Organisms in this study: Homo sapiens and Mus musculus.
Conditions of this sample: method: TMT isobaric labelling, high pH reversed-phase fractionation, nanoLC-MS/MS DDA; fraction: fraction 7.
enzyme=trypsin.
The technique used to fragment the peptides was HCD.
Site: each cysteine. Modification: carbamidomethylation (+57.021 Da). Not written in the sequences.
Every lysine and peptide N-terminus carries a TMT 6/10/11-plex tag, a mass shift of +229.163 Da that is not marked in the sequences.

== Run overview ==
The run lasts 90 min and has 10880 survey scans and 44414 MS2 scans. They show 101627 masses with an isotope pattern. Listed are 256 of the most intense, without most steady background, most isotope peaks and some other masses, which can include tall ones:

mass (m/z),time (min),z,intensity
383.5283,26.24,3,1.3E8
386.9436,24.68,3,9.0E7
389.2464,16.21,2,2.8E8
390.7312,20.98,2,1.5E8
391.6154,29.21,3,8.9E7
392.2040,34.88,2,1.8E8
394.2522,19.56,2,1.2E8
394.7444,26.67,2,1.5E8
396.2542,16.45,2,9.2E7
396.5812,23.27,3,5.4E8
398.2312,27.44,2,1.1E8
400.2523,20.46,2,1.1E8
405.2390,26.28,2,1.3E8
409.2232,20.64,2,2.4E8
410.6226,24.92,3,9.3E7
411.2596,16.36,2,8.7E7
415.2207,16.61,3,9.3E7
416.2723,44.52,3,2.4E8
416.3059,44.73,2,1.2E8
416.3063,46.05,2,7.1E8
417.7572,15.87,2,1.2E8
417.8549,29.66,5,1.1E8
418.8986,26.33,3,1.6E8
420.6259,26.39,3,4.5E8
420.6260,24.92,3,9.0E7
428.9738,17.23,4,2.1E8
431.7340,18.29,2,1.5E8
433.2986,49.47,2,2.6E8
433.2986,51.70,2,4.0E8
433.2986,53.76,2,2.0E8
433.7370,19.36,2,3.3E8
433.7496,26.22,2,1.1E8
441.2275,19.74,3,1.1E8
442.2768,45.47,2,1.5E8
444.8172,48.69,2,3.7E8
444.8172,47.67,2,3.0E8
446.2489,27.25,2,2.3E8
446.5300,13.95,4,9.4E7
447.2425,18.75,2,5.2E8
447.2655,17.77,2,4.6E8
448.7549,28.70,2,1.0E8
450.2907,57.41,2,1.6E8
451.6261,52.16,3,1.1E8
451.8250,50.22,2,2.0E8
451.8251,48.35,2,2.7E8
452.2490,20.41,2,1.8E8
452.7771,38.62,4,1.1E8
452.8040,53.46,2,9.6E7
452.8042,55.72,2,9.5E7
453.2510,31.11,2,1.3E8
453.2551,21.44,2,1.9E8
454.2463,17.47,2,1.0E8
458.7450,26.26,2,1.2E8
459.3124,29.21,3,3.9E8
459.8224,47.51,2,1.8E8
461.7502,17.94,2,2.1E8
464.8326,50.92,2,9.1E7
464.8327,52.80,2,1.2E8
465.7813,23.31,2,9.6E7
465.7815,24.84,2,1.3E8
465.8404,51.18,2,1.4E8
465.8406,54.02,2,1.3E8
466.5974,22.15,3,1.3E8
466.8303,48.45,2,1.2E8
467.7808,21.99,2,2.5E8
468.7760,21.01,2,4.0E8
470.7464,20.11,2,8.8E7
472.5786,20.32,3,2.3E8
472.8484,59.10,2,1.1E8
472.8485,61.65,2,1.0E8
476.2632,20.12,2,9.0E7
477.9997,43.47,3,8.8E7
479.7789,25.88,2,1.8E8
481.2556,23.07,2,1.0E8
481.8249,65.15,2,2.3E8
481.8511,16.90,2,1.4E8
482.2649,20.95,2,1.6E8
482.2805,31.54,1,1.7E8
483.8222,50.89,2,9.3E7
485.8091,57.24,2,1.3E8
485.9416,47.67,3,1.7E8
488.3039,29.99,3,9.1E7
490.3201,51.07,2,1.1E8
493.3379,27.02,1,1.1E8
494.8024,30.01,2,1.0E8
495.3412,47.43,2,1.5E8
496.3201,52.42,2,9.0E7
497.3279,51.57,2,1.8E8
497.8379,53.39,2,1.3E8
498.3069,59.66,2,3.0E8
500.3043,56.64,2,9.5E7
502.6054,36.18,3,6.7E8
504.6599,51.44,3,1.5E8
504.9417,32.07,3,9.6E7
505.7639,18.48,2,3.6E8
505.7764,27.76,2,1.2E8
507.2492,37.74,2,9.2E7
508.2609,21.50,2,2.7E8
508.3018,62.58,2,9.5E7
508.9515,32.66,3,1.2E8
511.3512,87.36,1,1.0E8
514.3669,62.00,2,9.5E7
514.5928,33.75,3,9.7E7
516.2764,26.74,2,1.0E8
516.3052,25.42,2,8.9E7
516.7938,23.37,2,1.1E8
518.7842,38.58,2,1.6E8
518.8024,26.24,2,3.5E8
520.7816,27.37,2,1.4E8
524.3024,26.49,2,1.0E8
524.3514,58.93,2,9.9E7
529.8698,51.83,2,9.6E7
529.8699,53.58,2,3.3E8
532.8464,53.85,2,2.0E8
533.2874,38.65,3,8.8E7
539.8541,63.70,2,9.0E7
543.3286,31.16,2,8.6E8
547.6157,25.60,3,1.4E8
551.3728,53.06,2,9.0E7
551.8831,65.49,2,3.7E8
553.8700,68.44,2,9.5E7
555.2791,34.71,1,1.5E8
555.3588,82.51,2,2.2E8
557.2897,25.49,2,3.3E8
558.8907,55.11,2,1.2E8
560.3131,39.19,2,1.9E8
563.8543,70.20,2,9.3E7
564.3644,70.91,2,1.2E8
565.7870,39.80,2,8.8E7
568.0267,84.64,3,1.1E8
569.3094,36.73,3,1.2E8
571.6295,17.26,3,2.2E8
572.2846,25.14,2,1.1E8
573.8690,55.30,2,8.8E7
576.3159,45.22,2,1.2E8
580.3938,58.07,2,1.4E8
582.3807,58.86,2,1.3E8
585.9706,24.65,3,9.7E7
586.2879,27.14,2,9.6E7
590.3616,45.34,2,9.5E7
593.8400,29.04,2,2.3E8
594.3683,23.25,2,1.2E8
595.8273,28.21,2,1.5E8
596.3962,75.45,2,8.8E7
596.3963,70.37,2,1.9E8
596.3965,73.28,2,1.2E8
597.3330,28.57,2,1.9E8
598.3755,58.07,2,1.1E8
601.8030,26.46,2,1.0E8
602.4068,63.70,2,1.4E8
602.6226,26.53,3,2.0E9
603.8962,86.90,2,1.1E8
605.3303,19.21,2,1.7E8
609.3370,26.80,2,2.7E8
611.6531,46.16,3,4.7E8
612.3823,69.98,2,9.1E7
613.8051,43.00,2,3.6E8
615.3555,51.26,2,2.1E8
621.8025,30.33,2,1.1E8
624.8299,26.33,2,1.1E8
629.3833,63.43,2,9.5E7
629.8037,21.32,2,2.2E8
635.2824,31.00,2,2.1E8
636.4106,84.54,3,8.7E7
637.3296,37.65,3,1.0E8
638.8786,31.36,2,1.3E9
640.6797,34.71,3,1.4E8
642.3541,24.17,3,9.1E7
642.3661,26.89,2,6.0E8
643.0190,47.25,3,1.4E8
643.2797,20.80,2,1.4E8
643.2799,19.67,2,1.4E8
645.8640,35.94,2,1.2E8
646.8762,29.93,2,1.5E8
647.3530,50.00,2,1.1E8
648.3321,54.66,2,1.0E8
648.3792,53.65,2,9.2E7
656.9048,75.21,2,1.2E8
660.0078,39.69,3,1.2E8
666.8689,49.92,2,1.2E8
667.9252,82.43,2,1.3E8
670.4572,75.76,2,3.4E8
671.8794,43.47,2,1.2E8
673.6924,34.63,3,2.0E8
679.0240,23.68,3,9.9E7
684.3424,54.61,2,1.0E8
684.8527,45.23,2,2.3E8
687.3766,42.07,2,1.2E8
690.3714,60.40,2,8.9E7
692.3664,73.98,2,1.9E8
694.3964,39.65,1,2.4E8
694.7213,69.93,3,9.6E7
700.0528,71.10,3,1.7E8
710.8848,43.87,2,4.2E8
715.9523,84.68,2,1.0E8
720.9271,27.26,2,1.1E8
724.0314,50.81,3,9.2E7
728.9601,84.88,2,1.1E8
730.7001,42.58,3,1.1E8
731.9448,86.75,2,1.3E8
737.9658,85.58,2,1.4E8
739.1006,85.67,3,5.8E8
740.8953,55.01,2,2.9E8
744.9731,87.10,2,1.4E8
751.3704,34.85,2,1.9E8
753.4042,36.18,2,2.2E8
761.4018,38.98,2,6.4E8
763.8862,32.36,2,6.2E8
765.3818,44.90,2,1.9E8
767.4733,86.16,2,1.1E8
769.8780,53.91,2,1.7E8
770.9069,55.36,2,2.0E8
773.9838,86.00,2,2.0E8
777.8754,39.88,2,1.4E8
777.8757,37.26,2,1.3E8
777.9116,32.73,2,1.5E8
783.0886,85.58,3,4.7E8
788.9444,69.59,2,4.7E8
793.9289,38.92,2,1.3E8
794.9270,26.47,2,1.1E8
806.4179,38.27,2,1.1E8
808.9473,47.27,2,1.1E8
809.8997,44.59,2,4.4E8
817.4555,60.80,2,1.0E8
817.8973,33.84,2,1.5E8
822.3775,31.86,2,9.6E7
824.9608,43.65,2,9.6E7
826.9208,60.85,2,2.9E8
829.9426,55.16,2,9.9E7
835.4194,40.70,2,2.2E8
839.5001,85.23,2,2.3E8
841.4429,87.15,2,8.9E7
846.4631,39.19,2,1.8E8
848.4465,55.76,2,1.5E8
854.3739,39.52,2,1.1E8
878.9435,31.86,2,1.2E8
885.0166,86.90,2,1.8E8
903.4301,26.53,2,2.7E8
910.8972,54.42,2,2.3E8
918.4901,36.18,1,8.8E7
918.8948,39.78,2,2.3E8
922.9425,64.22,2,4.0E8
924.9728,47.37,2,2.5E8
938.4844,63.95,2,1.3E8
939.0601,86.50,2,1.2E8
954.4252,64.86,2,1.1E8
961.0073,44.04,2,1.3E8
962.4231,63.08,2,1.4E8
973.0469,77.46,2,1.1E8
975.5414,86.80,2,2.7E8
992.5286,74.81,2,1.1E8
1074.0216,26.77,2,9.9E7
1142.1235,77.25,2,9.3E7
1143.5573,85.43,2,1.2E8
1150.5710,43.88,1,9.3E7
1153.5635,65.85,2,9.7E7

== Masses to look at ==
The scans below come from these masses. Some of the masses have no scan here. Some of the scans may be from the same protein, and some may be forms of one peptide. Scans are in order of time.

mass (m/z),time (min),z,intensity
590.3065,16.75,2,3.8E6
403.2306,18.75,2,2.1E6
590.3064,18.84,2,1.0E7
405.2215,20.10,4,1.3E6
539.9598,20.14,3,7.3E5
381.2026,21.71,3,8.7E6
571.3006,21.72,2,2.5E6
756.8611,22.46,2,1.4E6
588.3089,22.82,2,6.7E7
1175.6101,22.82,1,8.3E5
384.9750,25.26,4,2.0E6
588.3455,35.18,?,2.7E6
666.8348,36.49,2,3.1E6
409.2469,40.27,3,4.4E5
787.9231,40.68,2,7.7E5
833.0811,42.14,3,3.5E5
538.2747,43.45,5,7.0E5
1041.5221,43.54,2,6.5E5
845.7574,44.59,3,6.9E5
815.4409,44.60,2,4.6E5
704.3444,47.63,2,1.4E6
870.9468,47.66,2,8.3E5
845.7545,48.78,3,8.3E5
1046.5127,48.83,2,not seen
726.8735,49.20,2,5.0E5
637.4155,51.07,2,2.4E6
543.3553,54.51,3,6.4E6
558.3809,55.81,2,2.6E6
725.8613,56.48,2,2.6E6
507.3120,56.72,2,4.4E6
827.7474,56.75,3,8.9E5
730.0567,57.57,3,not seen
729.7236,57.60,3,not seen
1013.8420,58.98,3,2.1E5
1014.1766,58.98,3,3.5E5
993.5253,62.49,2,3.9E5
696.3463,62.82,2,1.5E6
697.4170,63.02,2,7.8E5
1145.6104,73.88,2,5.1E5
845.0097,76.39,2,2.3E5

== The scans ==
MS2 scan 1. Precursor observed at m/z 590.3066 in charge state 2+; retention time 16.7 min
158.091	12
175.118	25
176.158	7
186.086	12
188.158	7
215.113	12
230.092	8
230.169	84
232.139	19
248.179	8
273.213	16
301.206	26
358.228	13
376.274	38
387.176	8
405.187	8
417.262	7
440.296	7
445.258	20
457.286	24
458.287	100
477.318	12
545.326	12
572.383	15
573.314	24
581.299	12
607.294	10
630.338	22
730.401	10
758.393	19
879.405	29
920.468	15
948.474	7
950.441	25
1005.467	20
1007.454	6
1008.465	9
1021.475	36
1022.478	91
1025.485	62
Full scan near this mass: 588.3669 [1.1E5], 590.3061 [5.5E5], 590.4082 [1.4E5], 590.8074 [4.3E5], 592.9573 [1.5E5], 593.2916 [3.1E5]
Labelled peaks: 230.169 (cleaved tag); 879.405 (y(8)); 301.206 (b(1)); 175.118 (y(1)); 573.314 (b(4)); 630.338 (b(5)); 445.258 (b(3)); 232.139 (y(2)); 758.393 (b(6)); 273.213 (a(1)); 358.228 (b(2)); 158.091 (y(1)-NH3); 581.299 (precursor-H2O++); 215.113 (y(2)-NH3); 607.294 (y(5)); 730.401 (a(6)); 405.187 (y(3)-NH3); 417.262 (a(3)); 948.474 (b(7))
Possible peptides:
1) AGSQGQW[Trp->Kynurenin]GR [strong]
From: 7-dehydrocholesterol reductase (Dhcr7, O88455)

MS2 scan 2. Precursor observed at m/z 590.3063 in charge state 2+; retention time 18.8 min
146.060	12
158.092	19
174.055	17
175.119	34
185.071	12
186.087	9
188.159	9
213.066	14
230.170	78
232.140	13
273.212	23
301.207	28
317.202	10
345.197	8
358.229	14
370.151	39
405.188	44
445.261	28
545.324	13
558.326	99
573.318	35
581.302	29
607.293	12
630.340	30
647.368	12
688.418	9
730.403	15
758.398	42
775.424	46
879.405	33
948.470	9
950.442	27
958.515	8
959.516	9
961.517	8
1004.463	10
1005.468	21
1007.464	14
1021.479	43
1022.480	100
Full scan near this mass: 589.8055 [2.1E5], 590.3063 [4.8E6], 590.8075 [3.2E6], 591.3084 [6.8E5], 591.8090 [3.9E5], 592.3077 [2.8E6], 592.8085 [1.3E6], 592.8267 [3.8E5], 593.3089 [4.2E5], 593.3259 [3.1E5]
The same precursor as scan 1, but 2 min later. Recurring here: that scan's b(4), b(5), b(6), b(7), y(1), y(2), y(5) and y(8).
Labelled peaks: 230.170 (cleaved tag); 405.188 (y(3)-NH3); 758.398 (b(6)); 573.318 (b(4)); 175.119 (y(1)); 879.405 (y(8)); 630.340 (b(5)); 581.302 (precursor-H2O++); 301.207 (b(1)); 445.261 (b(3)); 273.212 (a(1)); 158.092 (y(1)-NH3); 730.403 (a(6)); 358.229 (b(2)); 545.324 (a(4)); 232.140 (y(2)); 607.293 (y(5)); 948.470 (b(7))
Possible peptides:
1) AGSQGQW[Trp->Kynurenin]GR [strong]
From: 7-dehydrocholesterol reductase (Dhcr7, O88455)

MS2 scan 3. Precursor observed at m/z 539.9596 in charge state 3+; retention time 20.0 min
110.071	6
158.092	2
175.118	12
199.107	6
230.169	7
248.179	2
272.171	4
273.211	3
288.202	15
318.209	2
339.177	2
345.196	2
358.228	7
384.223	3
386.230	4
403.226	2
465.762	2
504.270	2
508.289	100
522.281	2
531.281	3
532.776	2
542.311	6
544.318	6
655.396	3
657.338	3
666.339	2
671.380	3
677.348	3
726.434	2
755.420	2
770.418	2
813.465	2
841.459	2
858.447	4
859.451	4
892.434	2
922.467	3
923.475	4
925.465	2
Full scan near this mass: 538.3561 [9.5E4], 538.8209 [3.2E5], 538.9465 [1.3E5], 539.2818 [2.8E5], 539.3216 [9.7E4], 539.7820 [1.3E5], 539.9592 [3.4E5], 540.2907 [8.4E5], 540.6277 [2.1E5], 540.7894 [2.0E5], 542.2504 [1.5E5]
Labelled peaks: 288.202 (y(2)); 175.118 (y(1)); 358.228 (b(1)); 230.169 (cleaved tag); 110.071 (imm. H); 542.311 (b(3)); 531.281 (b(8)-NH3++); 677.348 (y(5)); 655.396 (b(4)); 726.434 (b(5)); 158.092 (y(1)-NH3); 403.226 (y(3)); 892.434 (y(7)); 339.177 (y(5)++); 522.281 (y(4)-H2O); 813.465 (b(6))
Possible peptides:
1) QPSIASQHHDIR [very strong]
From: Isoform C of Plasma membrane calcium-transporting ATPase 1 (ATP2B1, P20020-4, Homo sapiens) (or a close relative)

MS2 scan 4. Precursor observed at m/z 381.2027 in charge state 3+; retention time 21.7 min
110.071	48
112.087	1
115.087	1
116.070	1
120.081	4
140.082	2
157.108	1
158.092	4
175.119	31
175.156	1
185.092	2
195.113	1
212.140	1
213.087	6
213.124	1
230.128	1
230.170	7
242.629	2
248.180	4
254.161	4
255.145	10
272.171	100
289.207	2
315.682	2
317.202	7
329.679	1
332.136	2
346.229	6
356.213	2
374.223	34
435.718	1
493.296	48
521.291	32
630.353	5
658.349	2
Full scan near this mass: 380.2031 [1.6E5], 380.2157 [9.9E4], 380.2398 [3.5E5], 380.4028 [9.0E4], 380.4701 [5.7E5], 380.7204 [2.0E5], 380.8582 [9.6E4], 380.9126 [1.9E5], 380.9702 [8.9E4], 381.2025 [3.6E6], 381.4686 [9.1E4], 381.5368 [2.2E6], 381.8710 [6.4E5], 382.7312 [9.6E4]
Labelled peaks: 272.171 (y(2)); 493.296 (a(3)); 110.071 (imm. H); 374.223 (b(2)); 521.291 (b(3)); 175.119 (y(1)); 255.145 (y(2)-NH3); 230.170 (cleaved tag); 317.202 (b(1)); 213.087 (int PD); 346.229 (a(2)); 630.353 (a(4)); 158.092 (y(1)-NH3); 254.161 (y(2)-H2O); 120.081 (imm. F); 658.349 (b(4)); 289.207 (a(1)); 242.629 (y(4)++); 185.092 (int PD-CO); 356.213 (b(2)-H2O); 435.718 (b(6)++); 329.679 (b(4)++); 112.087 (imm. R-NH3); 157.108 (y(1)-H2O)
Possible peptides:
1) SGFHPDPR [very strong]
From: Putative lipid scramblase CLPTM1 (Clptm1, Q8VBZ3)

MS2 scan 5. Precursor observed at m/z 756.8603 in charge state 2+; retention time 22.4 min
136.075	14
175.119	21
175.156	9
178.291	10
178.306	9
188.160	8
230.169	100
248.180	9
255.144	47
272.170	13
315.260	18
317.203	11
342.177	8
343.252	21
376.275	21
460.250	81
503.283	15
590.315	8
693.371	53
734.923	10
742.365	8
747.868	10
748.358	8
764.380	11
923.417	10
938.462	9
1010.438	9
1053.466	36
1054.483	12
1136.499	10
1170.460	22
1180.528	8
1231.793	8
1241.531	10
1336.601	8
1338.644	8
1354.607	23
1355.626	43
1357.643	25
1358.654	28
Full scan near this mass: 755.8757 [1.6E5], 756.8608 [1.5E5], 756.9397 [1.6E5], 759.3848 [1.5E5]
Labelled peaks: 230.169 (cleaved tag); 460.250 (y(4)); 255.144 (y(2)-NH3); 1053.466 (b(8)); 1170.460 (y(11)); 343.252 (b(1)); 175.119 (y(1)); 315.260 (a(1)); 503.283 (b(2)); 272.170 (y(2)); 764.380 (b(5)); 1136.499 (b(9)-H2O); 923.417 (y(9)); 1241.531 (b(10)); 1010.438 (y(10)); 590.315 (b(3)); 342.177 (y(3)-NH3); 748.358 (precursor-NH3++)
Possible peptides:
1) LCSSSSSDTSPR [very strong]
From: Zinc finger C3HC-type protein 1 (Zc3hc1, Q80YV2)

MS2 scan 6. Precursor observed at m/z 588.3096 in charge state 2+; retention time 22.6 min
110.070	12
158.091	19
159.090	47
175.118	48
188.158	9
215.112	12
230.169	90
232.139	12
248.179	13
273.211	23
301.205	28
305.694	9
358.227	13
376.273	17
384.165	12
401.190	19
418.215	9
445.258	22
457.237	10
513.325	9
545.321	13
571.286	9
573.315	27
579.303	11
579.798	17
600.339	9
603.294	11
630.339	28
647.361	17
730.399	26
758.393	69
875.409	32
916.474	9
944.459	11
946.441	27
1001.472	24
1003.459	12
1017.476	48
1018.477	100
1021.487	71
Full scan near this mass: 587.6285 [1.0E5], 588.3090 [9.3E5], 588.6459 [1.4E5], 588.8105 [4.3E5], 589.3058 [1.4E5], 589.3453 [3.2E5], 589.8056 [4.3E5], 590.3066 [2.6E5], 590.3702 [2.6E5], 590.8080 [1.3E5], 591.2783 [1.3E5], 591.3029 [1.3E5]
Compared with scan 2, this peptide measures about 3.99 Da lighter. Recurring here: that scan's b(1), b(2), b(3), b(4), b(5), b(6), y(1) and y(2). Shifted by that mass: that scan's y(5) to 603.294, y(8) to 875.409.
Labelled peaks: 230.169 (cleaved tag); 758.393 (b(6)); 175.118 (y(1)); 159.090 (imm. W); 875.409 (y(8)); 301.205 (b(1)); 630.339 (b(5)); 573.315 (b(4)); 730.399 (a(6)); 273.211 (a(1)); 445.258 (b(3)); 401.190 (y(3)-NH3); 158.091 (y(1)-NH3); 579.798 (precursor-NH3++); 545.321 (a(4)); 358.227 (b(2)); 232.139 (y(2)); 215.112 (y(2)-NH3); 603.294 (y(5)); 579.303 (precursor-H2O++); 418.215 (y(3))
Possible peptides:
1) AGSQGQWGR [very strong]
From: 7-dehydrocholesterol reductase (Dhcr7, O88455)

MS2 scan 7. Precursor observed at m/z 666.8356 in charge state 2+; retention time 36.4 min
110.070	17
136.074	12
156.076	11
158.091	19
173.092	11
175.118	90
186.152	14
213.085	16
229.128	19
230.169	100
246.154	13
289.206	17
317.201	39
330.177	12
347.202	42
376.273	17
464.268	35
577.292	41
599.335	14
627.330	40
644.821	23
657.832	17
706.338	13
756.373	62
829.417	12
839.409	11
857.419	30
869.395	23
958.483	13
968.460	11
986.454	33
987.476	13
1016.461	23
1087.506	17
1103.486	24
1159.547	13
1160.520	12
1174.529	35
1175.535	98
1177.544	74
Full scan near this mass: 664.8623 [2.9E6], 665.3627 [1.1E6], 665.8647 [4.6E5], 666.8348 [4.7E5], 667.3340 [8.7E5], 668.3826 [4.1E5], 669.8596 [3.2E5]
Labelled peaks: 230.169 (cleaved tag); 175.118 (y(1)); 756.373 (b(4)); 347.202 (y(3)); 577.292 (y(5)); 627.330 (b(3)); 317.201 (b(1)); 464.268 (b(2)); 986.454 (b(6)); 857.419 (b(5)); 1016.461 (y(8)); 869.395 (y(7)); 229.128 (y(2)-NH3); 158.091 (y(1)-NH3); 289.206 (a(1)); 657.832 (precursor-H2O++); 1087.506 (b(7)); 599.335 (a(3)); 706.338 (y(6)); 246.154 (y(2)); 330.177 (y(3)-NH3); 136.074 (imm. Y); 839.409 (b(5)-H2O); 173.092 (int TA)
Possible peptides:
1) SFYETETAR [very strong]
From: Autophagy-related protein 2 homolog B (Atg2b, Q80XK6)

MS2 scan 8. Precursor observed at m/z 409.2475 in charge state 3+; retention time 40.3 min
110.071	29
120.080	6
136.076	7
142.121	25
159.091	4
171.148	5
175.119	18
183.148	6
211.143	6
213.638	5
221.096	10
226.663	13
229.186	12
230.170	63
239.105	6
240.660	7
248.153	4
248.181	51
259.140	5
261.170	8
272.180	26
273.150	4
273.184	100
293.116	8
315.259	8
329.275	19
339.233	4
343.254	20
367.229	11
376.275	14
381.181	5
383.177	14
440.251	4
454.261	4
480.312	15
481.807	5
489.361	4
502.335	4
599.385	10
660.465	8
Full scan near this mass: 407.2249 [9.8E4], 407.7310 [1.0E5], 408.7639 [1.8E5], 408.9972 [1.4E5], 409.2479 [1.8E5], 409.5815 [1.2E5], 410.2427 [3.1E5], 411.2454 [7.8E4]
Labelled peaks: 230.170 (cleaved tag); 110.071 (imm. H); 343.254 (b(1)); 175.119 (y(1)); 480.312 (b(2)); 599.385 (y(5)); 315.259 (a(1)); 240.660 (b(2)++); 259.140 (y(2)-NH3); 502.335 (y(4))
Possible peptides:
1) LHM[Oxidation]PLLTR [very strong]
From: Neuropilin-2 (Nrp2, O35375)

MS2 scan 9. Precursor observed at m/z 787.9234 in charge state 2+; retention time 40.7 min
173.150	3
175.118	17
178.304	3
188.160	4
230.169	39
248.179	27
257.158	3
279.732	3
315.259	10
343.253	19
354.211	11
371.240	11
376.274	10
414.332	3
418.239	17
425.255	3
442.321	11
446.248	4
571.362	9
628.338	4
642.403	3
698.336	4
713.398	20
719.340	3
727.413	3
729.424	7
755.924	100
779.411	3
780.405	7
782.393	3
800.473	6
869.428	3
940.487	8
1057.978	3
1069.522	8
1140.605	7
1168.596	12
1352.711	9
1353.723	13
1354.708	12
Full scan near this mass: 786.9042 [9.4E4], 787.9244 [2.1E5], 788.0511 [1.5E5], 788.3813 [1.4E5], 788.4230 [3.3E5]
Labelled peaks: 755.924 (precursor-CH4SO++); 230.169 (cleaved tag); 343.253 (b(1)); 175.118 (y(1)); 1168.596 (y(11)-CH4SO); 442.321 (b(2)); 371.240 (y(3)); 354.211 (y(3)-NH3); 315.259 (a(1)); 571.362 (b(3)); 1069.522 (y(10)-CH4SO); 940.487 (y(9)-CH4SO); 1140.605 (b(9)-CH4SO); 729.424 (b(5)); 800.473 (b(6)); 628.338 (y(5)); 414.332 (a(2)); 642.403 (b(4)); 779.411 (precursor-NH3++); 257.158 (y(2)-NH3)
Possible peptides:
1) LVEASAM[Oxidation]QEPVR [very strong]
From: Peroxisome assembly protein 12 (Pex12, Q8VC48)

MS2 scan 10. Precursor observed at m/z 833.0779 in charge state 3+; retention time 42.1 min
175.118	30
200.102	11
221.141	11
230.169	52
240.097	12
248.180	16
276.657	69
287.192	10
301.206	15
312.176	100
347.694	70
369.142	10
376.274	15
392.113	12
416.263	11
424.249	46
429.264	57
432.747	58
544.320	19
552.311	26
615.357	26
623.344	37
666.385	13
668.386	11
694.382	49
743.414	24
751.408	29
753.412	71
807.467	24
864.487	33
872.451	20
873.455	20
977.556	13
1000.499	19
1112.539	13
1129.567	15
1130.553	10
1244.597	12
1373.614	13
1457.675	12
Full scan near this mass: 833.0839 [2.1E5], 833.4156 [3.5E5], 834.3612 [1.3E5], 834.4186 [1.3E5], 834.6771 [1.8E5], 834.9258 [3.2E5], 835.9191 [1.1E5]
Labelled peaks: 312.176 (b(4)++); 347.694 (b(5)++); 276.657 (b(3)++); 432.747 (b(7)++); 230.169 (cleaved tag); 694.382 (b(5)); 424.249 (b(2)); 623.344 (b(4)); 864.487 (b(7)); 175.118 (y(1)); 552.311 (b(3)); 615.357 (y(5)); 807.467 (b(6)); 743.414 (y(6)); 873.455 (y(7) isotope); 872.451 (y(7)); 544.320 (y(4)); 1129.567 (y(9)); 1373.614 (y(11)); 666.385 (a(5)); 1112.539 (y(9)-NH3); 1244.597 (y(10)); 392.113 (int M[Oxidation]ED); 416.263 (y(3)); 200.102 (int QA); 287.192 (b(1))
Possible peptides:
1) GHQAALGLM[Oxidation]EDEQEQAQQLR [very strong]
From: Secernin-2 (Scrn2, Q8VCA8)

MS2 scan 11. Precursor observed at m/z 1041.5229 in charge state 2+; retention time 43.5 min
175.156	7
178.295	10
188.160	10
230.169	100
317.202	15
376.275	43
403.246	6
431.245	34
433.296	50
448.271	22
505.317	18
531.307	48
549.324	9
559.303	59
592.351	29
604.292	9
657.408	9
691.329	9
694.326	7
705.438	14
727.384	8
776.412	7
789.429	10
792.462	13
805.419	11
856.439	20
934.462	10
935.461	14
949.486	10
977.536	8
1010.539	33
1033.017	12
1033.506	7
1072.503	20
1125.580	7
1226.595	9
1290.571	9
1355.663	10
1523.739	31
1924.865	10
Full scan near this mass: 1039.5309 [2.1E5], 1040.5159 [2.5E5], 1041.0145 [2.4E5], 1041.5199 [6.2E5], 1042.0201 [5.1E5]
Labelled peaks: 230.169 (cleaved tag); 559.303 (b(3)); 531.307 (a(3)); 376.275 (y(1)); 431.245 (b(2)); 1010.539 (y(7)); 1523.739 (y(12)); 592.351 (y(3)); 1072.503 (b(8)); 856.439 (b(6)); 505.317 (y(2)); 317.202 (b(1)); 705.438 (y(4)); 792.462 (y(5)); 1033.017 (precursor-NH3++); 1355.663 (y(10)); 1226.595 (y(9)); 1290.571 (b(10)); 727.384 (b(5)); 1125.580 (y(8)); 403.246 (a(2))
Possible peptides:
1) SNQPAETDSMSLSEK [very strong]
From: Zinc finger C3HC-type protein 1 (Zc3hc1, Q80YV2)

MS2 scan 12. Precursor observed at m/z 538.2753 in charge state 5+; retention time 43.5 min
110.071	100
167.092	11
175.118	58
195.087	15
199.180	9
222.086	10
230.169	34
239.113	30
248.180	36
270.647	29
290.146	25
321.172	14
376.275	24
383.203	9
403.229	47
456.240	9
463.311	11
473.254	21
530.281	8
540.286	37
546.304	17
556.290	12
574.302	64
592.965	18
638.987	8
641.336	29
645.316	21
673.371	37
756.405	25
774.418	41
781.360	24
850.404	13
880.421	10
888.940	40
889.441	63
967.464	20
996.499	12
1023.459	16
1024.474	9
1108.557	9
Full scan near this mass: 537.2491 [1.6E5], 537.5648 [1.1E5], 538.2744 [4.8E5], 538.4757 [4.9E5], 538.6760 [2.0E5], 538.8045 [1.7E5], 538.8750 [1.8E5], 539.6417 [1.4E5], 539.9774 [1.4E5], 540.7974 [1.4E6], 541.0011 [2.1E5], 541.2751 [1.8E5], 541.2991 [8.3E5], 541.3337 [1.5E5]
Labelled peaks: 110.071 (imm. H); 574.302 (b(3)); 889.441 (y(15)++ isotope); 175.118 (y(1)); 403.229 (y(3)); 774.418 (b(5)); 888.940 (y(15)++); 540.286 (y(4)); 673.371 (b(4)); 230.169 (cleaved tag); 239.113 (int TH); 641.336 (y(5)); 270.647 (y(4)++); 290.146 (y(2)); 756.405 (b(5)-H2O); 781.360 (int PERPWD); 473.254 (b(2)); 645.316 (b(15)+++); 967.464 (b(15)++); 592.965 (y(15)+++); 546.304 (a(3)); 321.172 (y(5)++); 556.290 (b(3)-H2O); 880.421 (y(15)-NH3++); 456.240 (b(6)++); 383.203 (int PER)
Possible peptides:
1) ENTVTHPERPWDQGGITHLDR [very strong]
From: Protein O-linked-mannose beta-1,4-N-acetylglucosaminyltransferase 2 (Pomgnt2, Q8BW41)

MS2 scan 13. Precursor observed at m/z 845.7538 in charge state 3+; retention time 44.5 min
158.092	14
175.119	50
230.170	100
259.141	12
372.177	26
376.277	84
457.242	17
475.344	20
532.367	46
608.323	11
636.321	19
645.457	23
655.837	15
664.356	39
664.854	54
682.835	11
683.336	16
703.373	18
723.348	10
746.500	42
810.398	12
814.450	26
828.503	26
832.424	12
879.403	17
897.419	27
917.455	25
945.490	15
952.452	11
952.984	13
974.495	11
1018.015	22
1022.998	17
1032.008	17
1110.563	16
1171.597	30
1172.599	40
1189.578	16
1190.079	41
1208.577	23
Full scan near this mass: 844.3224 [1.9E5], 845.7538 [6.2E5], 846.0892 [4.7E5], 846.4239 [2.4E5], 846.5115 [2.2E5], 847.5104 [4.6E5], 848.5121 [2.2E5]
Labelled peaks: 230.170 (cleaved tag); 664.854 (y(12)++ isotope); 175.119 (y(1)); 1172.599 (y(11) isotope); 664.356 (y(12)++); 1171.597 (y(11)); 897.419 (b(6)); 372.177 (int ELE); 1208.577 (b(9)); 636.321 (b(3)); 703.373 (y(7)); 879.403 (b(6)-H2O); 457.242 (y(4)-NH3); 1022.998 (b(17)-NH3++); 683.336 (b(10)++ isotope); 655.837 (y(12)-NH3++); 945.490 (y(9)); 158.092 (y(1)-NH3); 832.424 (y(8)); 810.398 (b(5)); 259.141 (y(2)-NH3); 682.835 (b(10)++); 952.452 (b(15)++); 608.323 (a(3)); 723.348 (b(4))
Possible peptides:
1) SW[Trp->Kynurenin]ESSSPVDRPELEAASPTTR [strong]
From: Zinc finger C3HC-type protein 1 (Zc3hc1, Q80YV2)

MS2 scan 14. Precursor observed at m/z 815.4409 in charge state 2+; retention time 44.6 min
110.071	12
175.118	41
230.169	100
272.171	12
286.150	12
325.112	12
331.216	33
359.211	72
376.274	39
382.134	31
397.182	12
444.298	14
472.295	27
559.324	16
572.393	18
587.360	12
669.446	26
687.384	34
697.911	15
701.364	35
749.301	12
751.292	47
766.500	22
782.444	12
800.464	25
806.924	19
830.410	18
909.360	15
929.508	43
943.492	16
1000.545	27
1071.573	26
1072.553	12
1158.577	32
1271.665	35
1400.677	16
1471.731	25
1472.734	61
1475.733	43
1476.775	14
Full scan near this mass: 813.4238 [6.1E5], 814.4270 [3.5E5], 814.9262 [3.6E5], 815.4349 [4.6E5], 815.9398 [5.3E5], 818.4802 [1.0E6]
Labelled peaks: 230.169 (cleaved tag); 359.211 (b(1)); 929.508 (b(6)); 175.118 (y(1)); 1271.665 (y(11)); 701.364 (y(6)); 687.384 (b(4)); 331.216 (a(1)); 1158.577 (y(10)); 472.295 (b(2)); 1000.545 (b(7)); 1071.573 (b(8)); 800.464 (b(5)); 806.924 (precursor-NH3++); 830.410 (y(7)); 559.324 (b(3)); 943.492 (y(8)); 444.298 (a(2)); 286.150 (y(2)-NH3)
Possible peptides:
1) ELSQLEAAQQQR [very strong]
From: LEK1 (Cenpf, Q155P7)

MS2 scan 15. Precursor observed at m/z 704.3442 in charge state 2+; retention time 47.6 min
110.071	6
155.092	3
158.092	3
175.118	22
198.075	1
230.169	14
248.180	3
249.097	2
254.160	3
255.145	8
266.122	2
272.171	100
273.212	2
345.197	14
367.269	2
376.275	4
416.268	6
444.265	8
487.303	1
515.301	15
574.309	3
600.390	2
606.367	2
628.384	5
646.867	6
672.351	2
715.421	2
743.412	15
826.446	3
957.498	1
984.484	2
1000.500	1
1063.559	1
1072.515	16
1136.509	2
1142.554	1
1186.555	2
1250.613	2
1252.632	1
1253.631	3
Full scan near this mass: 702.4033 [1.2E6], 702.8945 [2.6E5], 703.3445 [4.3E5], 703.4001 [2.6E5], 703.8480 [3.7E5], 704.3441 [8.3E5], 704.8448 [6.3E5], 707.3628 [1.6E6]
Labelled peaks: 272.171 (y(2)); 175.118 (y(1)); 1072.515 (b(8)-CH4SO); 743.412 (b(5)); 515.301 (b(3)); 345.197 (b(1)); 230.169 (cleaved tag); 444.265 (b(2)); 255.145 (y(2)-NH3); 416.268 (a(2)); 628.384 (b(4)); 826.446 (b(6)-CH4SO); 158.092 (y(1)-NH3); 254.160 (y(2)-H2O); 600.390 (a(4)); 1136.509 (b(8)); 715.421 (a(5)); 487.303 (a(3))
Possible peptides:
1) DVAIDM[Oxidation]MDPR [weak]
2) DVAIDMM[Oxidation]DPR [weak]
From: Syntaxin-5 (Stx5, Q8K1E0)

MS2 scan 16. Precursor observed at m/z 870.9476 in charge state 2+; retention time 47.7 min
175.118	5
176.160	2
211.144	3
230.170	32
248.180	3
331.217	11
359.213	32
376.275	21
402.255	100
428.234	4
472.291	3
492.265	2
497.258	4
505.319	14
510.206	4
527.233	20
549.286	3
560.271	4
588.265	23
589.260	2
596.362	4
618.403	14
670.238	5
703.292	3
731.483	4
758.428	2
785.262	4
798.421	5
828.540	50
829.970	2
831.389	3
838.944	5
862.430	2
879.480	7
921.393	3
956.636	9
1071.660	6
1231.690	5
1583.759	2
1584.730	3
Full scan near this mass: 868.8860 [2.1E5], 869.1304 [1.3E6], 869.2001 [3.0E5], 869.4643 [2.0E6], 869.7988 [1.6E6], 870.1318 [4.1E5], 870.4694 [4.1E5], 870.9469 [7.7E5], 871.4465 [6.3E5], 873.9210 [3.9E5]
Labelled peaks: 359.213 (b(1)); 230.170 (cleaved tag); 376.275 (y(1)); 331.217 (a(1)); 879.480 (y(6)); 798.421 (b(5)-CH4SO); 838.944 (precursor-CH4SO++); 596.362 (y(3)); 472.291 (b(2)); 862.430 (b(5))
Possible peptides:
1) ELQM[Oxidation]DPADYGK [very strong]
From: Protein GOLM2 (Golm2, Q6P2L7)

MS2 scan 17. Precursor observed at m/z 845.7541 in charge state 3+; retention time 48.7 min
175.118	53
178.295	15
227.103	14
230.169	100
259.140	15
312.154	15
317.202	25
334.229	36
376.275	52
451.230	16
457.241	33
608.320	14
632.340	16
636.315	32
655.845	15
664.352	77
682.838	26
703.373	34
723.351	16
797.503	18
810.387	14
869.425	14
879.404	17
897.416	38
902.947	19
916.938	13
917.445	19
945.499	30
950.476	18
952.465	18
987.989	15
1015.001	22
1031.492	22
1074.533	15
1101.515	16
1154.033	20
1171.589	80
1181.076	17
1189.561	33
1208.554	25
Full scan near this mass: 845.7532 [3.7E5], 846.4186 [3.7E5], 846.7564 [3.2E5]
Same precursor as scan 13, but 4 min later. Recurring here: scan 13's b(9), b(10)++, b(15)++, y(1), y(7), y(9), y(11) and y(12)++.
Labelled peaks: 230.169 (cleaved tag); 1171.589 (y(11)); 664.352 (y(12)++); 175.118 (y(1)); 897.416 (b(6)); 703.373 (y(7)); 457.241 (y(4)-NH3); 636.315 (b(3)); 945.499 (y(9)); 682.838 (b(10)++); 317.202 (b(1)); 1208.554 (b(9)); 1015.001 (y(19)++); 1031.492 (b(17)++); 917.445 (b(14)++ isotope); 952.465 (b(15)++); 950.476 (y(18)++); 1181.076 (b(20)++); 879.404 (b(6)-H2O); 632.340 (y(6)); 723.351 (b(4)); 1101.515 (y(20)-NH3++); 259.140 (y(2)-NH3); 1074.533 (y(10)); 312.154 (int PVD); 987.989 (b(16)++); 655.845 (y(12)-NH3++); 810.387 (b(5)); 608.320 (a(3)); 227.103 (int PE); 869.425 (a(6)); 916.938 (b(14)++)
Possible peptides:
1) SW[Trp->Kynurenin]ESSSPVDRPELEAASPTTR [strong]
From: Zinc finger C3HC-type protein 1 (Zc3hc1, Q80YV2)

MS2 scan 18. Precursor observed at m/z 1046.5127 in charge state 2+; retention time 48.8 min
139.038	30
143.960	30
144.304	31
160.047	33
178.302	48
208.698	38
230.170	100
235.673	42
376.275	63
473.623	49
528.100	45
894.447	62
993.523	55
Labelled peaks: none made
Possible peptides: no reliable match

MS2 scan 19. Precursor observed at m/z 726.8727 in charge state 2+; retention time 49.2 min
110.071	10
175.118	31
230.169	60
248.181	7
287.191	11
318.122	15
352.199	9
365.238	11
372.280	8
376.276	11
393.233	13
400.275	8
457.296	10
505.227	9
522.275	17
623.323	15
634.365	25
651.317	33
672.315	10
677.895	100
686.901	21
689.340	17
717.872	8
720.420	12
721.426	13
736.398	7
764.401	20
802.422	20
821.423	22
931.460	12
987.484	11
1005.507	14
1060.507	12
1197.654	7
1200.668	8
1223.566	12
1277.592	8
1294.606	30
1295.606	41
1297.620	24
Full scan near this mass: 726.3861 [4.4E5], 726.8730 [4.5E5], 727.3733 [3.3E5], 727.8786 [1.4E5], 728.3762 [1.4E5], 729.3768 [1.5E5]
Labelled peaks: 230.169 (cleaved tag); 651.317 (b(3)); 175.118 (y(1)); 821.423 (b(5)); 802.422 (y(7)); 764.401 (b(4)); 689.340 (y(6)); 522.275 (b(2)); 623.323 (a(3)); 318.122 (y(2)-NH3); 1005.507 (b(7)); 393.233 (b(1)); 931.460 (y(8)); 1060.507 (y(9)); 365.238 (a(1)); 672.315 (y(6)-NH3)
Possible peptides:
1) YEEIGPSICR [very strong]
From: Actin-related protein 3 (Actr3, Q99JY9)

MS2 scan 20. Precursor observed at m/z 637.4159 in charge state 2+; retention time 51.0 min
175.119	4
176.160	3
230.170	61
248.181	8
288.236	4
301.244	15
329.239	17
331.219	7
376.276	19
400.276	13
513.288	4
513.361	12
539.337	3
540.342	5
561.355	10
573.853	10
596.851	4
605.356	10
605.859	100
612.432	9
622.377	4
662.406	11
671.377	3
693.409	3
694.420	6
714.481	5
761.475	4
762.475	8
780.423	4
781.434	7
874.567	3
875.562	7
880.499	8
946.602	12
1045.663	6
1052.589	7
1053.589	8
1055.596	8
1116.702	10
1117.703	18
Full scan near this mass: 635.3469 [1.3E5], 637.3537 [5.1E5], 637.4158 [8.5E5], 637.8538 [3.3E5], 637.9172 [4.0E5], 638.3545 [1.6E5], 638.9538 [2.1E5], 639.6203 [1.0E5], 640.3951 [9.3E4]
Labelled peaks: 230.170 (cleaved tag); 376.276 (y(1)); 329.239 (b(1)); 301.244 (a(1)); 400.276 (b(2)); 513.361 (b(3)); 662.406 (y(4)); 561.355 (y(3)); 612.432 (b(4)); 761.475 (y(5)); 874.567 (y(6))
Possible peptides:
1) VALVTGQK [very strong]
From: ATP-dependent RNA helicase DDX51 (Ddx51, Q6P9R1)

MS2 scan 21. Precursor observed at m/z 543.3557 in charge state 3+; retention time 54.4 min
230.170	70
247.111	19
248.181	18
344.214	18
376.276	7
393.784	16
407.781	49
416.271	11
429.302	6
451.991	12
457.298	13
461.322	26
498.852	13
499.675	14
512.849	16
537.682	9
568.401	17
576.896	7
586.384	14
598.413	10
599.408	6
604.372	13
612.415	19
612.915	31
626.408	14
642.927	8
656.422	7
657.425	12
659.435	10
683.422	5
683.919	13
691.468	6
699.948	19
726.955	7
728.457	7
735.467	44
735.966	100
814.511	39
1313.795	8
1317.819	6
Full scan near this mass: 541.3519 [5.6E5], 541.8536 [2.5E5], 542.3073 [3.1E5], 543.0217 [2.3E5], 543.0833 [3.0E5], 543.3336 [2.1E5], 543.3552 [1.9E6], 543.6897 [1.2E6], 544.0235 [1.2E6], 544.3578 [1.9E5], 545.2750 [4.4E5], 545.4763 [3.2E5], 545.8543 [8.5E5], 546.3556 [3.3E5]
Labelled peaks: none made
Possible peptides: unassigned

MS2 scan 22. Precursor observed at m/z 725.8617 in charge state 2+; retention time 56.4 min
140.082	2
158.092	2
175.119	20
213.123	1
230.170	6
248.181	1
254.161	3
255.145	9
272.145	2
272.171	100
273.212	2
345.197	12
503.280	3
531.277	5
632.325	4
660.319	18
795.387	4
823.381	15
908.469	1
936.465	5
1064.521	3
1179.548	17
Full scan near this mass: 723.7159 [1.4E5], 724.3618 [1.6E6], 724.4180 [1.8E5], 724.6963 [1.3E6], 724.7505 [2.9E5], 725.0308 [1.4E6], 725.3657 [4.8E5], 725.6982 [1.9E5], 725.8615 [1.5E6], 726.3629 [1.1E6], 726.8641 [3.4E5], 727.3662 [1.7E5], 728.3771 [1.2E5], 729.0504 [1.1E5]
Labelled peaks: 272.171 (y(2)); 175.119 (y(1)); 660.319 (b(3)); 1179.548 (b(7)); 823.381 (b(4)); 345.197 (b(1)); 255.145 (y(2)-NH3); 230.170 (cleaved tag); 936.465 (b(5)); 531.277 (b(2)); 795.387 (a(4)); 632.325 (a(3)); 503.280 (a(2)); 1064.521 (b(6)); 254.161 (y(2)-H2O); 158.092 (y(1)-NH3); 908.469 (a(5))
Possible peptides:
1) DWEYIQDPR [very strong]
From: Neuropilin-2 (Nrp2, O35375)

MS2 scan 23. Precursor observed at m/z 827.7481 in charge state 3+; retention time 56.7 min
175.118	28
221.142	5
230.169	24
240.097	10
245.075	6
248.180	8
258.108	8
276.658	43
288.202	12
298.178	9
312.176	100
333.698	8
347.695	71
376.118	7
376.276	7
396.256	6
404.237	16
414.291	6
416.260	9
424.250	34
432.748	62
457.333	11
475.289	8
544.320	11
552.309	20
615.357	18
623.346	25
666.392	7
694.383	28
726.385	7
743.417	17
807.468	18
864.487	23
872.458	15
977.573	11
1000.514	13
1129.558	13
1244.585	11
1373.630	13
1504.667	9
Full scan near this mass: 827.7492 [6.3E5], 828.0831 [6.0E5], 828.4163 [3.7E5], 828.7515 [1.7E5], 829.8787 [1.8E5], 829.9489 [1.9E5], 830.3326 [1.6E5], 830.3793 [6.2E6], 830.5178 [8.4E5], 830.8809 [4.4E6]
Compared with scan 10, the neutral mass is about 15.99 Da lighter. Shared peaks include that scan's y(3), y(4), y(5), y(6), y(7), y(9), y(10) and y(11).
Labelled peaks: 312.176 (b(4)++); 347.695 (b(5)++); 432.748 (b(7)++); 276.658 (b(3)++); 424.250 (b(2)); 694.383 (b(5)); 175.118 (y(1)); 623.346 (b(4)); 230.169 (cleaved tag); 864.487 (b(7)); 552.309 (b(3)); 615.357 (y(5)); 807.468 (b(6)); 743.417 (y(6)); 404.237 (b(6)++); 872.458 (y(7)); 1373.630 (y(11)); 1000.514 (y(8)); 1129.558 (y(9)); 288.202 (y(2)); 544.320 (y(4)); 1244.585 (y(10)); 977.573 (b(8)); 240.097 (int EQ-H2O); 416.260 (y(3)); 1504.667 (y(12)); 258.108 (int EQ); 726.385 (y(6)-NH3); 376.118 (int MED); 666.392 (a(5)); 396.256 (a(2)); 245.075 (int ED)
Possible peptides:
1) GHQAALGLMEDEQEQAQQLR [very strong]
From: Secernin-2 (Scrn2, Q8VCA8)

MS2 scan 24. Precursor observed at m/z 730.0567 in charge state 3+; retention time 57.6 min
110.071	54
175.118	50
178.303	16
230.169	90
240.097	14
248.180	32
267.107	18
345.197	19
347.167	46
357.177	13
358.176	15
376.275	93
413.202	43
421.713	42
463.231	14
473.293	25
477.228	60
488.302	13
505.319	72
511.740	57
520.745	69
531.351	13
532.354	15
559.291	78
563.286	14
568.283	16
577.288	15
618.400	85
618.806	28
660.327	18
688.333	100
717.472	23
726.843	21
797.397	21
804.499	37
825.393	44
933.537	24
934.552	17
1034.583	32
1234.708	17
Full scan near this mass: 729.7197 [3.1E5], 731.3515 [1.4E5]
Labelled peaks: 688.333 (b(4)); 376.275 (y(1)); 230.169 (cleaved tag); 618.400 (y(3)); 559.291 (b(3)); 505.319 (y(2)); 520.745 (b(7)++); 477.228 (b(6)++); 511.740 (b(7)-H2O++); 110.071 (imm. H); 825.393 (b(5)); 413.202 (b(5)++); 804.499 (y(5)); 1034.583 (y(7)); 618.806 (b(9)-H2O++); 933.537 (y(6)); 717.472 (y(4)); 726.843 (b(11)-H2O++); 797.397 (a(5)); 345.197 (b(1)); 267.107 (int EH); 1234.708 (y(9)); 568.283 (b(8)-H2O++); 577.288 (b(8)++)
Possible peptides:
1) DVDEHQSLTESVLEK isolated at M+1 [very strong]
From: Centrosomal protein of 68 kDa (Cep68, Q8C0D9)

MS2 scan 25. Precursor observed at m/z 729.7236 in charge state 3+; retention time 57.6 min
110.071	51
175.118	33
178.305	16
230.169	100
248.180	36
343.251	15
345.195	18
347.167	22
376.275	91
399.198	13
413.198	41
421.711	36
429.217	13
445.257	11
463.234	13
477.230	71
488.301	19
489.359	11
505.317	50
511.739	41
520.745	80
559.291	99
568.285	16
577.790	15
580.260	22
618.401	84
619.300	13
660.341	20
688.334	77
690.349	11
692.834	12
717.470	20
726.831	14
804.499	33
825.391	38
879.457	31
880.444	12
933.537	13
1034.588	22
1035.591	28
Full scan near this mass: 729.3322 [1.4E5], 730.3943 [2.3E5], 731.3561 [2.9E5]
Labelled peaks: 230.169 (cleaved tag); 559.291 (b(3)); 376.275 (y(1)); 618.401 (y(3)); 520.745 (b(7)++); 688.334 (b(4)); 477.230 (b(6)++); 110.071 (imm. H); 505.317 (y(2)); 511.739 (b(7)-H2O++); 413.198 (b(5)++); 825.391 (b(5)); 804.499 (y(5)); 1035.591 (y(7) isotope); 1034.588 (y(7)); 660.341 (a(4)); 717.470 (y(4)); 345.195 (b(1)); 568.285 (b(8)-H2O++); 933.537 (y(6)); 619.300 (b(9)-NH3++)
Possible peptides:
1) DVDEHQSLTESVLEK [very strong]
From: Centrosomal protein of 68 kDa (Cep68, Q8C0D9)

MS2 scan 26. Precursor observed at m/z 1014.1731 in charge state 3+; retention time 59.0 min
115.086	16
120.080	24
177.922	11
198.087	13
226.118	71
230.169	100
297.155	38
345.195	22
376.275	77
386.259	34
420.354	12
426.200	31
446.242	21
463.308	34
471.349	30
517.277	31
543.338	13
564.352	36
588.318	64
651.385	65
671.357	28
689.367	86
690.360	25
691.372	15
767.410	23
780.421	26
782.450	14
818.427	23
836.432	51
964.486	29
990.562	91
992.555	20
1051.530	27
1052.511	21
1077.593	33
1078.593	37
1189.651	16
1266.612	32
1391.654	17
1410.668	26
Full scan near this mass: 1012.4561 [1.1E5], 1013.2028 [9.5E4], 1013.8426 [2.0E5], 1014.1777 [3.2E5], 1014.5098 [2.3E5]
Labelled peaks: 230.169 (cleaved tag); 990.562 (y(7)); 689.367 (b(5)); 376.275 (y(1)); 226.118 (int PQ); 651.385 (y(4)); 588.318 (b(4)); 836.432 (b(6)); 297.155 (int PQA); 1078.593 (y(8) isotope); 564.352 (y(3)); 463.308 (y(2)); 1077.593 (y(8)); 517.277 (b(3)); 426.200 (int PQAE); 964.486 (b(7)); 671.357 (b(5)-H2O); 1051.530 (b(8)); 780.421 (y(5)); 120.080 (imm. F); 818.427 (b(6)-H2O); 767.410 (y(12)++); 345.195 (b(1)); 446.242 (b(2)); 1391.654 (b(12)-H2O)
Possible peptides:
1) DTAATFQSVDGSPQAEQSPLESTSK isolated at M+1 [weak]
2) DTAATFQSVDGSPQ[Deamidated]AEQSPLESTSK [very weak]
3) DTAATFQSVDGSPQAEQ[Deamidated]SPLESTSK [very weak]
From: Zinc finger C3HC-type protein 1 (Zc3hc1, Q80YV2), if the peptide is right

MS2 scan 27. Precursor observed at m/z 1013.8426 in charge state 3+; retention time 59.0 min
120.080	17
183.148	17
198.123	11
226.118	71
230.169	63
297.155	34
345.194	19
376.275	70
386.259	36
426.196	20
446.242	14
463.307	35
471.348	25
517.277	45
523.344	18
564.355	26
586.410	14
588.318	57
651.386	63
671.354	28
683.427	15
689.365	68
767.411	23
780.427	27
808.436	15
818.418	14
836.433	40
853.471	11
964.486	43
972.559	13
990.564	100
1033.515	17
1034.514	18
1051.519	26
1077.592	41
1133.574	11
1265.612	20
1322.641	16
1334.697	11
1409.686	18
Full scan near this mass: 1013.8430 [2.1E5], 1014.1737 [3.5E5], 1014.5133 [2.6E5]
Labelled peaks: 990.564 (y(7)); 226.118 (int PQ); 376.275 (y(1)); 689.365 (b(5)); 230.169 (cleaved tag); 651.386 (y(4)); 588.318 (b(4)); 517.277 (b(3)); 964.486 (b(7)); 1077.592 (y(8)); 836.433 (b(6)); 463.307 (y(2)); 297.155 (int PQA); 671.354 (b(5)-H2O); 780.427 (y(5)); 564.355 (y(3)); 1051.519 (b(8)); 1265.612 (b(10)); 426.196 (int PQAE); 345.194 (b(1)); 1409.686 (b(12)); 1034.514 (b(8)-H2O isotope); 120.080 (imm. F); 1033.515 (b(8)-H2O); 1322.641 (b(11)); 808.436 (a(6)); 446.242 (b(2)); 818.418 (b(6)-H2O); 972.559 (y(7)-H2O); 1133.574 (b(9)-NH3); 198.123 (int PQ-CO); 1334.697 (y(10))
Possible peptides:
1) DTAATFQSVDGSPQAEQSPLESTSK [very strong]
From: Zinc finger C3HC-type protein 1 (Zc3hc1, Q80YV2)

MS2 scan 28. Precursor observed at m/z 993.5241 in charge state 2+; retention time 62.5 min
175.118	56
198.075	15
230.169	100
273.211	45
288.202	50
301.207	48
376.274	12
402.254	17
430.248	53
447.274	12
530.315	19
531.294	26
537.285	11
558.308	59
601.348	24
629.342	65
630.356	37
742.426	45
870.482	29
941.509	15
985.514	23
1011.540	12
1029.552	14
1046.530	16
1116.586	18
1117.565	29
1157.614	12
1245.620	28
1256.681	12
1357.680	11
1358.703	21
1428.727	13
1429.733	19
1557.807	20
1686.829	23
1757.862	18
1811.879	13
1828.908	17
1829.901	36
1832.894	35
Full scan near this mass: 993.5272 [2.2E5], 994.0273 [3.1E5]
Labelled peaks: 230.169 (cleaved tag); 629.342 (b(4)); 558.308 (b(3)); 175.118 (y(1)); 430.248 (b(2)); 288.202 (y(2)); 301.207 (b(1)); 273.211 (a(1)); 742.426 (b(5)); 870.482 (b(6)); 601.348 (a(4)); 530.315 (a(3)); 1429.733 (y(13) isotope); 402.254 (a(2)); 941.509 (b(7)); 1428.727 (y(13))
Possible peptides:
1) AEQALQASQVAENELR [very strong]
From: LEK1 (Cenpf, Q155P7)

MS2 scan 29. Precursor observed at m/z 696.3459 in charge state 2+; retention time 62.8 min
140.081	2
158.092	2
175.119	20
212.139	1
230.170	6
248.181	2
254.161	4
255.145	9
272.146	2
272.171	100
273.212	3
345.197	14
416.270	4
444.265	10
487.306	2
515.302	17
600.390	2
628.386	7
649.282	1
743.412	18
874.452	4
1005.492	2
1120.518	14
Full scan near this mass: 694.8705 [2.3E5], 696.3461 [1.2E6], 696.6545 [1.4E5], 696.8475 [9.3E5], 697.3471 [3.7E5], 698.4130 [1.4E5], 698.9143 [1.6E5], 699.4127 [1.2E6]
Labelled peaks: 272.171 (y(2)); 175.119 (y(1)); 743.412 (b(5)); 515.302 (b(3)); 1120.518 (b(8)); 345.197 (b(1)); 444.265 (b(2)); 255.145 (y(2)-NH3); 628.386 (b(4)); 230.170 (cleaved tag); 874.452 (b(6)); 416.270 (a(2)); 254.161 (y(2)-H2O); 158.092 (y(1)-NH3); 600.390 (a(4)); 487.306 (a(3)); 1005.492 (b(7)); 649.282 (y(5))
Possible peptides:
1) DVAIDMMDPR [very strong]
From: Syntaxin-5 (Stx5, Q8K1E0)

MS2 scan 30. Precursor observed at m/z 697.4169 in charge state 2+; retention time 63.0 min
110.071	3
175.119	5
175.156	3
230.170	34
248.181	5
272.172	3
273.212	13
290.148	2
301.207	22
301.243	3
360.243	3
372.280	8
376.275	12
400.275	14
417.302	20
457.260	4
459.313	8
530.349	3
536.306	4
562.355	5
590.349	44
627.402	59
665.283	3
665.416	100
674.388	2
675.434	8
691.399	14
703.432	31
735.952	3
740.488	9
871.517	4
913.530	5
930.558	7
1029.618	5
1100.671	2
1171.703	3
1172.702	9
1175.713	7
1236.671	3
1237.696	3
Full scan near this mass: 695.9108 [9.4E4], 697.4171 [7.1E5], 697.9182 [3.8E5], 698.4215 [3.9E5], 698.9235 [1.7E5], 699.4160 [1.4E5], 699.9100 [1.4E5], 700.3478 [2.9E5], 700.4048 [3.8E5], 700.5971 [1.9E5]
Labelled peaks: 665.416 (precursor-CH4SO++); 627.402 (y(4)-CH4SO); 590.349 (b(3)); 230.170 (cleaved tag); 703.432 (b(4)); 301.207 (b(1)); 400.275 (b(2)); 691.399 (y(4)); 273.212 (a(1)); 376.275 (y(1)); 740.488 (y(5)-CH4SO); 372.280 (a(2)); 459.313 (y(2)-CH4SO); 675.434 (a(4)); 930.558 (y(6)-CH4SO); 562.355 (a(3)); 871.517 (b(6)); 530.349 (y(3)-CH4SO)
Possible peptides:
1) AVW[Trp->Kynurenin]LPAM[Oxidation]K [strong]
From: AP-1 complex subunit beta-1 (Ap1b1, O35643)

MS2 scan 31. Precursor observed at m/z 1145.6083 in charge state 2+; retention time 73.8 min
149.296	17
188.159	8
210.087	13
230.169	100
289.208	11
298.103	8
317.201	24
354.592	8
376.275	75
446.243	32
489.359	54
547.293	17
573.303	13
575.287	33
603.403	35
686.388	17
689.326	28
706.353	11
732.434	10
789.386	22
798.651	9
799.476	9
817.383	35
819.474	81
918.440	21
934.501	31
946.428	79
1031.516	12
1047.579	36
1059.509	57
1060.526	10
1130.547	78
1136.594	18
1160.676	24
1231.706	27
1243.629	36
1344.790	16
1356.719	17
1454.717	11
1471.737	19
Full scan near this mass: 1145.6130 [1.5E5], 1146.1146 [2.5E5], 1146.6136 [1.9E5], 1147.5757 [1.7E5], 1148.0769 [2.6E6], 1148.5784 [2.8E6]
Labelled peaks: 230.169 (cleaved tag); 819.474 (y(5)); 946.428 (b(6)); 1130.547 (b(8)); 376.275 (y(1)); 1059.509 (b(7)); 489.359 (y(2)); 1243.629 (b(9)); 1047.579 (y(7)); 817.383 (b(5)); 603.403 (y(3)); 575.287 (b(3)); 446.243 (b(2)); 934.501 (y(6)); 689.326 (b(4)); 1231.706 (y(9)); 1160.676 (y(8)); 317.201 (b(1)); 789.386 (a(5)); 1471.737 (b(11)); 1136.594 (precursor-H2O++); 547.293 (a(3)); 1356.719 (b(10)); 1344.790 (y(10)); 1031.516 (a(7)); 289.208 (a(1)); 1454.717 (b(11)-NH3); 732.434 (y(4))
Possible peptides:
1) SEENQELAILDSENLK [very strong]
From: LEK1 (Cenpf, Q155P7)

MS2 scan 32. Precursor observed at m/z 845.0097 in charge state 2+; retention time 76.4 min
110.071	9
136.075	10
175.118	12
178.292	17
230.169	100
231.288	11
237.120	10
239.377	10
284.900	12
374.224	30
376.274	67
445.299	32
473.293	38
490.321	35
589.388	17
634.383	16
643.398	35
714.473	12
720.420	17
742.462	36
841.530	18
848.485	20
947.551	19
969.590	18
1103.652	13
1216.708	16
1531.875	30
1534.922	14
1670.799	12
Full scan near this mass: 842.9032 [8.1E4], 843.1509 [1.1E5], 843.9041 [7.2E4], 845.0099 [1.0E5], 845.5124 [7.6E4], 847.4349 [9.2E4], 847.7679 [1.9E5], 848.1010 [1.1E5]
Labelled peaks: 230.169 (cleaved tag); 376.274 (y(1)); 473.293 (b(3)); 742.462 (b(6)); 643.398 (b(5)); 490.321 (y(2)); 445.299 (a(3)); 374.224 (b(2)); 848.485 (y(5)); 947.551 (y(6)); 841.530 (b(7)); 969.590 (b(8)); 589.388 (y(3)); 720.420 (y(4)); 1216.708 (y(9)); 1103.652 (y(8)); 714.473 (a(6))
Possible peptides:
1) GSVIGVVQMVNK [very strong]
From: cAMP and cAMP-inhibited cGMP 3',5'-cyclic phosphodiesterase 10A (Pde10a, Q8CA95)

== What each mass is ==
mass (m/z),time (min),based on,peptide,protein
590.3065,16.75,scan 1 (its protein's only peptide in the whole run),AGSQGQW[Trp->Kynurenin]GR,Dhcr7 (rests on one peptide)
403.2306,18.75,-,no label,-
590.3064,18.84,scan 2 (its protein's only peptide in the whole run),AGSQGQW[Trp->Kynurenin]GR,Dhcr7 (rests on one peptide)
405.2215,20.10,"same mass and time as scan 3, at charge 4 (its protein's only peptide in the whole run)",QPSIASQHHDIR,ATP2B1 (or a close relative) (rests on one peptide)
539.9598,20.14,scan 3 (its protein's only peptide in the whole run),QPSIASQHHDIR,ATP2B1 (or a close relative) (rests on one peptide)
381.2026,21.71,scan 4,SGFHPDPR,Clptm1
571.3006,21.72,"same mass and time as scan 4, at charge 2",SGFHPDPR,Clptm1
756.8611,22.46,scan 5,LCSSSSSDTSPR,Zc3hc1
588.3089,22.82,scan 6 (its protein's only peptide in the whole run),AGSQGQWGR,Dhcr7 (rests on one peptide)
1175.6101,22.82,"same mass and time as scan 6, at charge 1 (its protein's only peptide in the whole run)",AGSQGQWGR,Dhcr7 (rests on one peptide)
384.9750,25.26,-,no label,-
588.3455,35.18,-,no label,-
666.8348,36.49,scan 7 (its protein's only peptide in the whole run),SFYETETAR,Atg2b (rests on one peptide)
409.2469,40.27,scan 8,LHM[Oxidation]PLLTR,Nrp2
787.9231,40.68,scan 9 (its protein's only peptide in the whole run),LVEASAM[Oxidation]QEPVR,Pex12 (rests on one peptide)
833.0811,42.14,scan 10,GHQAALGLM[Oxidation]EDEQEQAQQLR,Scrn2
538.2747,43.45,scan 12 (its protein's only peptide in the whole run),ENTVTHPERPWDQGGITHLDR,Pomgnt2 (rests on one peptide)
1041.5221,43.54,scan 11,SNQPAETDSMSLSEK,Zc3hc1
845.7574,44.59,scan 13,SW[Trp->Kynurenin]ESSSPVDRPELEAASPTTR,Zc3hc1
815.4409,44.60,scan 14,ELSQLEAAQQQR,Cenpf
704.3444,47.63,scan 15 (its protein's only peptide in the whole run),DVAIDM[Oxidation]MDPR (site uncertain),Stx5 (rests on one peptide)
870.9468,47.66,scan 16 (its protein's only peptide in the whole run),ELQM[Oxidation]DPADYGK,Golm2 (rests on one peptide)
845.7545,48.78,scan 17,SW[Trp->Kynurenin]ESSSPVDRPELEAASPTTR,Zc3hc1
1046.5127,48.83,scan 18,no label,-
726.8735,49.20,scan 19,YEEIGPSICR,Actr3
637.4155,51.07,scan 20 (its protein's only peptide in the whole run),VALVTGQK,Ddx51 (rests on one peptide)
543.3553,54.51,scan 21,no label,-
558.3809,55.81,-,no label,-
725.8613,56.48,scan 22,DWEYIQDPR,Nrp2
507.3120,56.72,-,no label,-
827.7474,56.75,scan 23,GHQAALGLMEDEQEQAQQLR,Scrn2
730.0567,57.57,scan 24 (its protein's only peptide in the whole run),DVDEHQSLTESVLEK isolated at M+1,Cep68 (rests on one peptide)
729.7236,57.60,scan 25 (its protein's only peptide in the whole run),DVDEHQSLTESVLEK,Cep68 (rests on one peptide)
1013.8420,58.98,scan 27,DTAATFQSVDGSPQAEQSPLESTSK,Zc3hc1
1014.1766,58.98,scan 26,DTAATFQSVDGSPQAEQSPLESTSK isolated at M+1 (uncertain),"Zc3hc1, if the peptide is right"
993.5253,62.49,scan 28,AEQALQASQVAENELR,Cenpf
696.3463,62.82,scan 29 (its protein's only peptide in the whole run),DVAIDMMDPR,Stx5 (rests on one peptide)
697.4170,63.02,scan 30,AVW[Trp->Kynurenin]LPAM[Oxidation]K,Ap1b1
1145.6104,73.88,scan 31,SEENQELAILDSENLK,Cenpf
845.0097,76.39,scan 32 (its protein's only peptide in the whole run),GSVIGVVQMVNK,Pde10a (rests on one peptide)

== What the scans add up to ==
- Scans 5, 11, 13, 17 and 27: 4 peptides of Zinc finger C3HC-type protein 1 (Zc3hc1, Q80YV2). These scans cover residues 51-75, 353-373, 404-415 and 470-484 of its 501 residues. Scan 26 may belong here too.
- Scans 8 and 22: 2 peptides of Neuropilin-2 (Nrp2, O35375). These scans cover residues 398-405 and 534-542 of its 931 residues.
- Scans 14, 28 and 31: 3 peptides of LEK1 (Cenpf, Q155P7). These scans cover residues 456-471, 2166-2181 and 2699-2710 of its 2997 residues.